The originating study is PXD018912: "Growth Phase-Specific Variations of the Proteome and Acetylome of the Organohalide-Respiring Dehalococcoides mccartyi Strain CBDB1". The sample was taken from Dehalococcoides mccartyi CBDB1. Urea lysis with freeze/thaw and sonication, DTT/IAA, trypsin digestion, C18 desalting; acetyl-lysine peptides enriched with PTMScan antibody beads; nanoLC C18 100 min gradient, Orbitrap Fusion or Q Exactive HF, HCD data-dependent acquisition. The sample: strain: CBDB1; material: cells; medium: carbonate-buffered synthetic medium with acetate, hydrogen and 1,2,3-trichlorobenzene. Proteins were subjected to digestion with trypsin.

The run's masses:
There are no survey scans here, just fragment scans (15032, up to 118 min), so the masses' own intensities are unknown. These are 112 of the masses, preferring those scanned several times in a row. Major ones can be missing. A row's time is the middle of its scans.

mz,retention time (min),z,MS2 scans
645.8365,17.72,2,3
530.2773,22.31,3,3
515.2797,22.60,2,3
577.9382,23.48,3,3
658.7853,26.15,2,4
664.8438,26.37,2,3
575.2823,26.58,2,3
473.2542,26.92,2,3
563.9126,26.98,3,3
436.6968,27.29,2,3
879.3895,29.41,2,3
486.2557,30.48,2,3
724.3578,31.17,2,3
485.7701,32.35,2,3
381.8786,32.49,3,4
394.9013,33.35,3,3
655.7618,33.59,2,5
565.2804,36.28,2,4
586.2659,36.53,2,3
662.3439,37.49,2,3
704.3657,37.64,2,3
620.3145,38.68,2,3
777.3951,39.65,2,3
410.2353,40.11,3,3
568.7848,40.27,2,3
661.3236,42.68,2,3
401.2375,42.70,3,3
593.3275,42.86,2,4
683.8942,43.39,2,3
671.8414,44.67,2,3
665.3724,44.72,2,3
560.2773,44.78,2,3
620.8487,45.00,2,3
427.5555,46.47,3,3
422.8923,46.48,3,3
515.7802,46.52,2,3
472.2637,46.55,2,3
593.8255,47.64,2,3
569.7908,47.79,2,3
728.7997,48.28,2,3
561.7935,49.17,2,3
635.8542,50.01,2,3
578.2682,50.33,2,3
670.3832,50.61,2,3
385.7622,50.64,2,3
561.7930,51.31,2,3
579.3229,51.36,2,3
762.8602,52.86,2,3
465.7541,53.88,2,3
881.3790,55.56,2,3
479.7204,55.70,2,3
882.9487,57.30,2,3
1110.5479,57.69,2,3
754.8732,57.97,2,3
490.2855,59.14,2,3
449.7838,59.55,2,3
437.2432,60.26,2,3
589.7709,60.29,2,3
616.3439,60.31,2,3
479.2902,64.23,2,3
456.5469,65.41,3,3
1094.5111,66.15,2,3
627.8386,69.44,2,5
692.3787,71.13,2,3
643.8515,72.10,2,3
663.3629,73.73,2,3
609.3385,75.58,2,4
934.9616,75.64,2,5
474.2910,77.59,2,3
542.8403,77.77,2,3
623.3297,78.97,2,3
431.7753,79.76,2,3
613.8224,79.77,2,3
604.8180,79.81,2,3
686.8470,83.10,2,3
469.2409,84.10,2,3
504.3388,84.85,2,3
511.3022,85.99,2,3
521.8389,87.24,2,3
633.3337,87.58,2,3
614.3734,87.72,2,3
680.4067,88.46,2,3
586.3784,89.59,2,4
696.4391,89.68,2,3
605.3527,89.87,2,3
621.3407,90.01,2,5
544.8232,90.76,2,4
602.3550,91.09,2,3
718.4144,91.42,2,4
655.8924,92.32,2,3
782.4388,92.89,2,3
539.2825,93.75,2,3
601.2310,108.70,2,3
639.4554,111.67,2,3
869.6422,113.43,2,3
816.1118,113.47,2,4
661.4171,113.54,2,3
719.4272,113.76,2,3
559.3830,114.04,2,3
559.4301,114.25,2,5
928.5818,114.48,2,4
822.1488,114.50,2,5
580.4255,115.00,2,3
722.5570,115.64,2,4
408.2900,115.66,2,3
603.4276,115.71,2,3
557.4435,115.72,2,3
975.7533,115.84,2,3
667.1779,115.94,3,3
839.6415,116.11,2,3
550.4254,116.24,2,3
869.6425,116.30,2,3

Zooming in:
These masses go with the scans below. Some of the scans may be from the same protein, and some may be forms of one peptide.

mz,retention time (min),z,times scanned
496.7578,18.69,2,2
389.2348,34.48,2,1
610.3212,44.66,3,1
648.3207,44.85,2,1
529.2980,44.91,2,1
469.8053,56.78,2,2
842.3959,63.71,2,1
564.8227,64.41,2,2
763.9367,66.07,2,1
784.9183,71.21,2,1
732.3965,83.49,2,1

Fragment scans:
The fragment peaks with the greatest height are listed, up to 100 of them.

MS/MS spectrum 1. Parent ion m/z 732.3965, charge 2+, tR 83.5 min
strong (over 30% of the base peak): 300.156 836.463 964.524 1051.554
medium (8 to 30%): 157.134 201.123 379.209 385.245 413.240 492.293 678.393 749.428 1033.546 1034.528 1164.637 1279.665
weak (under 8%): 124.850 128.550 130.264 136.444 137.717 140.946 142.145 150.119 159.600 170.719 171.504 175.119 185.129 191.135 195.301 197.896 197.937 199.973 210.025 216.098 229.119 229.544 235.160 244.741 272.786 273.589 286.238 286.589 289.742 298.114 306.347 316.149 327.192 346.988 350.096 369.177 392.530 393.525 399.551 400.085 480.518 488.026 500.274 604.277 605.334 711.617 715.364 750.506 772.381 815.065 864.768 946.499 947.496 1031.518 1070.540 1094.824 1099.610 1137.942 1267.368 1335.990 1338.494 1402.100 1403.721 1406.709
Putative peptide: ALDISQSASVLGFR
Match confidence: high
Other contenders: nothing close
Source protein: Malate dehydrogenase (mdh, Q3ZZJ7)
Identified fragments: a2 (157.13) | y1 (175.12) | b2 (185.13) | int IS (201.12) | int SQ (216.10) | int LD (229.12) | b3 (300.16) | int DIS (316.15) | y3 (379.21) | a4 (385.25) | b4 (413.24) | y4 (492.29) | b5 (500.27) | y6 (678.39) | b7 (715.36) | y7 (749.43) | y8 (836.46) | y9-NH3 (947.50) | y9 (964.52) | y10-H2O (1033.55) | y10-NH3 (1034.53) | y10 (1051.55) | y11 (1164.64) | y12 (1279.67)

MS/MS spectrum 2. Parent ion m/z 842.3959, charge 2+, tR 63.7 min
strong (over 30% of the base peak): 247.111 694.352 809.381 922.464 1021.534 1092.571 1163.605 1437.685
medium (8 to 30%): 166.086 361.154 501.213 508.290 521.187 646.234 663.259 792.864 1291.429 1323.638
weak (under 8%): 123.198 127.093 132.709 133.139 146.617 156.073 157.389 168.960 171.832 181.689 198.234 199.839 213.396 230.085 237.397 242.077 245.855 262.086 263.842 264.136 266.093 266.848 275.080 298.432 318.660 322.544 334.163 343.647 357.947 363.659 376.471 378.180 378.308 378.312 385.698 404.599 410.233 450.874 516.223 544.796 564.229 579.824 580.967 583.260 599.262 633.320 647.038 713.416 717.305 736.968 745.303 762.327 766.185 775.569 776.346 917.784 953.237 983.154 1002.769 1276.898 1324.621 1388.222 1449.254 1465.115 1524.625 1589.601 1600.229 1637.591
Putative peptide: VM[Oxidation]NC[Carbamidomethyl]AAVLDGEYGLR
Match confidence: high
Other contenders: nothing close
Source protein: Malate dehydrogenase (mdh, Q3ZZJ7)
Identified fragments: b2 (247.11) | int M[Oxidation]N (262.09) | int NC[Carbamidomethyl] (275.08) | b3 (361.15) | y4 (508.29) | b4 (521.19) | b6-CH4SO (599.26) | b6-NH3 (646.23) | b6 (663.26) | y6 (694.35) | b7-NH3 (745.30) | b7 (762.33) | y14²⁺ (792.86) | y7 (809.38) | y8 (922.46) | y9 (1021.53) | y10 (1092.57) | y11 (1163.61) | y12 (1323.64) | y13 (1437.69)

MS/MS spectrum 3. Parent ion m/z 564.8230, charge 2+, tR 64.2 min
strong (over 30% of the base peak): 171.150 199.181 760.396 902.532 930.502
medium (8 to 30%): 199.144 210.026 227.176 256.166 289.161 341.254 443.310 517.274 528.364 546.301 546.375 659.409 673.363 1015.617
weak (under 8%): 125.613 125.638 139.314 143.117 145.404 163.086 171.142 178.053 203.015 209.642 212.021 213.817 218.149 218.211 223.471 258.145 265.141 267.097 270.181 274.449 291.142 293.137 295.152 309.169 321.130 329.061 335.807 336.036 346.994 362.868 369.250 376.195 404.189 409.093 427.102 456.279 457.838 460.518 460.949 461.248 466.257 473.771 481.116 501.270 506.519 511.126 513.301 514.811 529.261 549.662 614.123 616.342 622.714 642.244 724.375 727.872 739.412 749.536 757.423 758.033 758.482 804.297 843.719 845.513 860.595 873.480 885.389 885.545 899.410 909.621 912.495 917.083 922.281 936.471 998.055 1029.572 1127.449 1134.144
Putative peptide: VVGLSGVLDGGR
Match confidence: high
Other contenders: nothing close
Source protein: Malate dehydrogenase (mdh, Q3ZZJ7)
Identified fragments: a2 (171.15) | b2 (199.14) | b3 (256.17) | int GLS (258.15) | int VGL (270.18) | y3 (289.16) | a4 (341.25) | b4 (369.25) | y4 (404.19) | b5 (456.28) | b6 (513.30) | y5 (517.27) | y6 (616.34) | y7 (673.36) | y8 (760.40) | y9 (873.48) | y10-H2O (912.50) | y10 (930.50) | y11 (1029.57)

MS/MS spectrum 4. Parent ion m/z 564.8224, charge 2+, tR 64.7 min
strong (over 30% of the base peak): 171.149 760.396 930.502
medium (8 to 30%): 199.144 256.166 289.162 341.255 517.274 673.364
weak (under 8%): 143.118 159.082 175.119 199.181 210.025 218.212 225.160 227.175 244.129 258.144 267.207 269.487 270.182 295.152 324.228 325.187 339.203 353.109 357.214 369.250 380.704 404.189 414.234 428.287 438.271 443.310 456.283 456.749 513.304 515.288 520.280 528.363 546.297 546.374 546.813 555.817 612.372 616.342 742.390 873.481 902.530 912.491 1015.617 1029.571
Same precursor as scan 3. Shared peaks include scan 3's y4, y5, y6, y7, y8, y9, y10 and y11.
Putative peptide: VVGLSGVLDGGR
Match confidence: high
Other contenders: nothing close
Source protein: Malate dehydrogenase (mdh, Q3ZZJ7)
Identified fragments: a2 (171.15) | y1 (175.12) | b2 (199.14) | int SGV (244.13) | b3 (256.17) | int GLS (258.14) | int VGL (270.18) | y3 (289.16) | a4 (341.26) | int VGLS (357.21) | b4 (369.25) | y8²⁺ (380.70) | y4 (404.19) | a5 (428.29) | b5-H2O (438.27) | b5 (456.28) | y10-H2O²⁺ (456.75) | b6 (513.30) | y11²⁺ (515.29) | y5 (517.27) | parent-H2O²⁺ (555.82) | b7 (612.37) | y6 (616.34) | y7 (673.36) | y8-H2O (742.39) | y8 (760.40) | y9 (873.48) | y10-H2O (912.49) | y10 (930.50) | y11 (1029.57)

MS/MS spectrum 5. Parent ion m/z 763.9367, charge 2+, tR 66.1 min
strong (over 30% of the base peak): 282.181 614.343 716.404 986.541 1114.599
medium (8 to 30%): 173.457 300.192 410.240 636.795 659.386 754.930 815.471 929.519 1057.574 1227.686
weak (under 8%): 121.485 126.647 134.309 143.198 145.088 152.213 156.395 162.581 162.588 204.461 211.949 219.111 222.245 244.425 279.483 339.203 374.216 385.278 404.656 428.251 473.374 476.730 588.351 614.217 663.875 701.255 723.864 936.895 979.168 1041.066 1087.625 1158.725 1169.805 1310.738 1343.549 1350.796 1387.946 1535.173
Putative peptide: ISVIGAGNVGATLAQR
Match confidence: high
Other contenders: nothing close
Source protein: Malate dehydrogenase (mdh, Q3ZZJ7)
Identified fragments: b3-H2O (282.18) | b3 (300.19) | y3 (374.22) | y5 (588.35) | y13²⁺ (614.34) | y6 (659.39) | y14²⁺ (663.88) | y7 (716.40) | parent-H2O²⁺ (754.93) | y8 (815.47) | y9 (929.52) | y10 (986.54) | y11 (1057.57) | y12 (1114.60) | y13 (1227.69)

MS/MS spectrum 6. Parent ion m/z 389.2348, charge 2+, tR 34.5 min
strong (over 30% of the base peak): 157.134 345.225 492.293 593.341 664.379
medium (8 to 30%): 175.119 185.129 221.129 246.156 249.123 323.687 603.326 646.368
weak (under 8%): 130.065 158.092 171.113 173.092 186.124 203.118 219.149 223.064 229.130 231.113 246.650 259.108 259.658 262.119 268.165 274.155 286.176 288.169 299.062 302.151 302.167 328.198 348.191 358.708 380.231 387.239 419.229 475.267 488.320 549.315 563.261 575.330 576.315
Putative peptide: LATFVAR
Match confidence: high
Other contenders: nothing close
Source protein: Malate dehydrogenase (mdh, Q3ZZJ7)
Identified fragments: a2 (157.13) | y1-NH3 (158.09) | int VA (171.11) | int AT (173.09) | y1 (175.12) | b2 (185.13) | int TF-CO (221.13) | y2-NH3 (229.13) | int TF-H2O (231.11) | y2 (246.16) | y4²⁺ (246.65) | int TF (249.12) | b3-H2O (268.17) | b3 (286.18) | y5-H2O²⁺ (288.17) | y6-H2O²⁺ (323.69) | y3-NH3 (328.20) | y3 (345.23) | int TFV (348.19) | parent-H2O²⁺ (380.23) | int ATFV (419.23) | y4-NH3 (475.27) | y4 (492.29) | y5-H2O (575.33) | y5-NH3 (576.32) | y5 (593.34) | y6-H2O (646.37) | y6 (664.38)

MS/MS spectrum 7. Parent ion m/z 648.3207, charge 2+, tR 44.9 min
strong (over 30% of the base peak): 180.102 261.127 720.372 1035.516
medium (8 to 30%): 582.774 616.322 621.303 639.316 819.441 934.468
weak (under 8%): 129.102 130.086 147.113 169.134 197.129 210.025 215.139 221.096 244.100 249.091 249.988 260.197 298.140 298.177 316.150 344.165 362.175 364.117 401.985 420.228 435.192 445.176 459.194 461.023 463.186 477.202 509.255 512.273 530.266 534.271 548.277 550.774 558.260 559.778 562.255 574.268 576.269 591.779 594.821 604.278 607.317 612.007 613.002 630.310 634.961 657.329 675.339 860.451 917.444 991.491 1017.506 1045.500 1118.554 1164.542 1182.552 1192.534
Putative peptide: IM[Oxidation]TDVVSNC[Carbamidomethyl]LK
Match confidence: high
Other contenders: nothing close
Source protein: Malate dehydrogenase (mdh, Q3ZZJ7)
Identified fragments: y1-H2O (129.10) | y1-NH3 (130.09) | y1 (147.11) | b2-CH4SO (197.13) | int M[Oxidation]T-CO (221.10) | int M[Oxidation]T (249.09) | y2 (260.20) | b2 (261.13) | int TDV-H2O (298.14) | b3-CH4SO (298.18) | int TDV (316.15) | b3-H2O (344.17) | b3 (362.18) | int M[Oxidation]TD (364.12) | y3 (420.23) | b4-H2O (459.19) | int M[Oxidation]TDV (463.19) | b4 (477.20) | y9-H2O²⁺ (509.26) | b5-CH4SO (512.27) | y4 (534.27) | a5 (548.28) | b5-H2O (558.26) | y10-CH4SO²⁺ (559.78) | b5 (576.27) | y10-H2O²⁺ (582.77) | y10²⁺ (591.78) | y5-NH3 (604.28) | parent-CH4SO²⁺ (616.32) | y5 (621.30) | parent-H2O²⁺ (639.32) | b6-H2O (657.33) | b6 (675.34) | y6 (720.37) | y7 (819.44) | y8-NH3 (917.44) | y8 (934.47) | y9-H2O (1017.51) | y9 (1035.52) | y10-CH4SO (1118.55) | y10-H2O (1164.54) | y10 (1182.55)

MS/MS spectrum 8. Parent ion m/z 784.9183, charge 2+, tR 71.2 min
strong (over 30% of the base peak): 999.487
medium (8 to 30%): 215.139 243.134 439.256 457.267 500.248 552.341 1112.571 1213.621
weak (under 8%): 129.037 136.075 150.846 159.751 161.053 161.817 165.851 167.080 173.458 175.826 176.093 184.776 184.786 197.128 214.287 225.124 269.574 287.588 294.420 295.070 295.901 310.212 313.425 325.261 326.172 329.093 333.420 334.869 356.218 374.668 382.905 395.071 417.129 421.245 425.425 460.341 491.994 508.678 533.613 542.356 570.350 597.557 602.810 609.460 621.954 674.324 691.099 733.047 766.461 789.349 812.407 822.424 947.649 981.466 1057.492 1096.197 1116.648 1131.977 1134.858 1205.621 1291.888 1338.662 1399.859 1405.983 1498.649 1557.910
Putative peptide: EIITLPLDGQENAR
Match confidence: fairly high
Other contenders: nothing close
Source protein: Malate dehydrogenase (mdh, Q3ZZJ7)
Identified fragments: a2 (215.14) | b2-H2O (225.12) | b2 (243.13) | int PLD (326.17) | b3 (356.22) | b4-H2O (439.26) | b4 (457.27) | y9²⁺ (500.25) | a5 (542.36) | b5-H2O (552.34) | b5 (570.35) | y6 (674.32) | y7 (789.35) | y9 (999.49) | y10 (1112.57) | y11 (1213.62)

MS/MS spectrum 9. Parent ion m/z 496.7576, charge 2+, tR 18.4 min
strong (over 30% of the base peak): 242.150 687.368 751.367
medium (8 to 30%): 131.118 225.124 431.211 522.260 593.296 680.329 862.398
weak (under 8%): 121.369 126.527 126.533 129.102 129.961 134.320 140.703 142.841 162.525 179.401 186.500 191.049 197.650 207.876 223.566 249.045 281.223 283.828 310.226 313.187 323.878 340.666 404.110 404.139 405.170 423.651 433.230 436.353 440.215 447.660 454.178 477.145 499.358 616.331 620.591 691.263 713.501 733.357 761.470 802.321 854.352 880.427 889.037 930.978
Putative peptide: LQASAEM[Oxidation]VK
Match confidence: high
Other contenders: nothing close
Source protein: Malate dehydrogenase (mdh, Q3ZZJ7)
Identified fragments: y1-H2O (129.10) | b2-NH3 (225.12) | b2 (242.15) | b3 (313.19) | y6²⁺ (340.67) | y8-H2O²⁺ (431.21) | y8²⁺ (440.22) | y4 (522.26) | y5 (593.30) | y6-CH4SO (616.33) | y6 (680.33) | y7-CH4SO (687.37) | y7-H2O (733.36) | y7 (751.37) | y8-NH3 (862.40)

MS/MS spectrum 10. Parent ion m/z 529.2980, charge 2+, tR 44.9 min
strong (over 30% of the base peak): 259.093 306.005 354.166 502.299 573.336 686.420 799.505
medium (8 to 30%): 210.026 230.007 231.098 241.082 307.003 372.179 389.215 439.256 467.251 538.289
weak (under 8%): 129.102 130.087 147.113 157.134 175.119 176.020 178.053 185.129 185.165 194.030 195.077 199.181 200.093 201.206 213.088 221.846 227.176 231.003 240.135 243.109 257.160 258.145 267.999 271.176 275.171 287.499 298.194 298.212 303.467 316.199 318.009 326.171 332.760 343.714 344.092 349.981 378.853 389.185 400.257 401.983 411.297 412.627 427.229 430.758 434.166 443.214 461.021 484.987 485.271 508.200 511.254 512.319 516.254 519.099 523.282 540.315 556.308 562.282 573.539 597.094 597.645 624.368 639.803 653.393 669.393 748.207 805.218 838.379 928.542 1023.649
Putative peptide: EELLAINQK
Match confidence: high
Other contenders: nothing close
Source protein: Malate dehydrogenase (mdh, Q3ZZJ7)
Identified fragments: y1-H2O (129.10) | y1-NH3 (130.09) | y1 (147.11) | int LA-CO (157.13) | int LA (185.13) | int LL-CO (199.18) | int LL (227.18) | a2 (231.10) | b2-H2O (241.08) | int NQ (243.11) | y2-H2O (257.16) | y2-NH3 (258.15) | b2 (259.09) | y2 (275.17) | int LLA (298.21) | y6²⁺ (343.71) | b3-H2O (354.17) | b3 (372.18) | y3 (389.22) | y7²⁺ (400.26) | int LLAI (411.30) | int AINQ (427.23) | b4-H2O (467.25) | y4-NH3 (485.27) | y4 (502.30) | b5-H2O (538.29) | y5 (573.34) | y6 (686.42) | y7 (799.51) | y8 (928.54)

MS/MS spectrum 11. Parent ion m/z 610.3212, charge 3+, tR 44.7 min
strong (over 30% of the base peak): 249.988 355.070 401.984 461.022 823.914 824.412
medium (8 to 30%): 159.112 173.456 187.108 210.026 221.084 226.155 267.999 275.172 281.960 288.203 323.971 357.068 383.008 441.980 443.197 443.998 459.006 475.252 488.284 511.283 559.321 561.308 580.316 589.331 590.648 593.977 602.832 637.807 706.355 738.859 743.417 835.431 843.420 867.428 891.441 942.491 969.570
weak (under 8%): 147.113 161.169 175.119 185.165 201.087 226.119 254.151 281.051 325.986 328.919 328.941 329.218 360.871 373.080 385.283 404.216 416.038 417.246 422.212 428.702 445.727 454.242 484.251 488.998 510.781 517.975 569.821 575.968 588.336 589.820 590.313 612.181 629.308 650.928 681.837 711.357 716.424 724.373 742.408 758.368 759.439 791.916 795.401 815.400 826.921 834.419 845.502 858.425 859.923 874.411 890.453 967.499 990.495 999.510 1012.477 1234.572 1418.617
Putative peptide: unknown

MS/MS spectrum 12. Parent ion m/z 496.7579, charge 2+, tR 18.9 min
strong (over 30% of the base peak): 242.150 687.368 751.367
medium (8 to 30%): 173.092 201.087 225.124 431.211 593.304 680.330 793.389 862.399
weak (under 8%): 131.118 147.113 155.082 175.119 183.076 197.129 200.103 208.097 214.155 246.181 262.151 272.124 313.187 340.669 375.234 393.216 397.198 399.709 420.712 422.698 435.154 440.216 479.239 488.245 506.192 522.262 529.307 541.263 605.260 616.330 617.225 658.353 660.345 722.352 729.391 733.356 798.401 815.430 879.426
The same precursor as scan 9. Shared peaks include that scan's b2, b3, y4, y6, y6²⁺, y7 and y8²⁺.
Putative peptide: LQASAEM[Oxidation]VK
Match confidence: high
Other contenders: nothing close
Source protein: Malate dehydrogenase (mdh, Q3ZZJ7)
Identified fragments: y1 (147.11) | int AE-CO (173.09) | int AE-H2O (183.08) | int QA (200.10) | int AE (201.09) | a2 (214.16) | b2-NH3 (225.12) | b2 (242.15) | y2 (246.18) | b3 (313.19) | y6²⁺ (340.67) | y3 (393.22) | y8-H2O²⁺ (431.21) | int SAEM[Oxidation] (435.15) | y8²⁺ (440.22) | parent-NH3²⁺ (488.25) | y4 (522.26) | y6-CH4SO (616.33) | y6 (680.33) | y7-CH4SO (687.37) | y7-H2O (733.36) | y7 (751.37) | y8-CH4SO (815.43) | y8-NH3 (862.40) | y8 (879.43)

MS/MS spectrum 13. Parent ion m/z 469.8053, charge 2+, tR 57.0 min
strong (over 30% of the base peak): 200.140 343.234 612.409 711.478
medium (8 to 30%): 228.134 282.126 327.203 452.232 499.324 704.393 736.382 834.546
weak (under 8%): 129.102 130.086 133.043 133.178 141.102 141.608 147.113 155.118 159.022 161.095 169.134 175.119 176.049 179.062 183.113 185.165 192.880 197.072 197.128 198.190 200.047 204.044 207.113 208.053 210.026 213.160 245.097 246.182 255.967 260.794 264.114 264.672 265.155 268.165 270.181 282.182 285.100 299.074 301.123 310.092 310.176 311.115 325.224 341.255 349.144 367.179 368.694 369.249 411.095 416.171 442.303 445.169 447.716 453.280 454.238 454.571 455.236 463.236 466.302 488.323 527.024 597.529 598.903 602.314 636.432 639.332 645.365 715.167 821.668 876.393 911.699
Putative peptide: NIVLGVPVK
Match confidence: high
Other contenders: nothing close
Source protein: Malate dehydrogenase (mdh, Q3ZZJ7)
Identified fragments: y1-H2O (129.10) | y1-NH3 (130.09) | y1 (147.11) | int VP-CO (169.13) | int IV-CO (185.17) | int VP (197.13) | a2 (200.14) | int IV (213.16) | b2 (228.13) | y2 (246.18) | int VLG (270.18) | b3-NH3 (310.18) | y3-H2O (325.22) | b3 (327.20) | y3 (343.23) | int VLGV (369.25) | y4 (442.30) | y5 (499.32) | y6 (612.41) | y7 (711.48)

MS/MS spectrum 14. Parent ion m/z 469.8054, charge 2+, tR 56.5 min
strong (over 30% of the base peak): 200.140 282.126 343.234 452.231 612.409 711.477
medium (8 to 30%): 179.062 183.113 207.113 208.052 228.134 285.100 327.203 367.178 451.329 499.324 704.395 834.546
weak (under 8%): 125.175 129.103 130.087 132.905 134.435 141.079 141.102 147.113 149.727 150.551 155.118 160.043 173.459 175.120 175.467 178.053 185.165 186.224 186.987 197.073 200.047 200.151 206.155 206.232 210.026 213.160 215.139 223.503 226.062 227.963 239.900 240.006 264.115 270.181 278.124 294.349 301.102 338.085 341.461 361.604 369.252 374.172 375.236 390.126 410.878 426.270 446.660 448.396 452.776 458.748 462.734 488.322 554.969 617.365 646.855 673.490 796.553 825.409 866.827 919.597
Same precursor as scan 13. Recurring here: scan 13's b2, b3, y1, y3, y5, y6 and y7.
Putative peptide: NIVLGVPVK
Match confidence: high
Other contenders: nothing close
Source protein: Malate dehydrogenase (mdh, Q3ZZJ7)
Identified fragments: y1-H2O (129.10) | y1-NH3 (130.09) | y1 (147.11) | int IV-CO (185.17) | a2 (200.14) | int IV (213.16) | b2 (228.13) | int VLG (270.18) | b3 (327.20) | y3 (343.23) | int VLGV (369.25) | y5 (499.32) | y6 (612.41) | y7 (711.48)

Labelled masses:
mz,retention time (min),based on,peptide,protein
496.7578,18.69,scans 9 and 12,LQASAEM[Oxidation]VK,mdh
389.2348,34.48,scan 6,LATFVAR,mdh
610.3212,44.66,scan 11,unassigned,-
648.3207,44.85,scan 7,IM[Oxidation]TDVVSNC[Carbamidomethyl]LK,mdh
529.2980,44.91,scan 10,EELLAINQK,mdh
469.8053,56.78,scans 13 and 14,NIVLGVPVK,mdh
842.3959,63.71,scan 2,VM[Oxidation]NC[Carbamidomethyl]AAVLDGEYGLR,mdh
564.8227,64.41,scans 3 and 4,VVGLSGVLDGGR,mdh
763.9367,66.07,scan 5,ISVIGAGNVGATLAQR,mdh
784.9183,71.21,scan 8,EIITLPLDGQENAR,mdh
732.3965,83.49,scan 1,ALDISQSASVLGFR,mdh

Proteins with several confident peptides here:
- Scans 1, 2, 3, 4, 5, 6, 7, 8, 9, 10, 12, 13 and 14: 10 peptides of Malate dehydrogenase (mdh, Q3ZZJ7). These scans cover residues 4-19, 42-55, 88-107, 139-157, 246-269 and 277-299 of its 307 residues.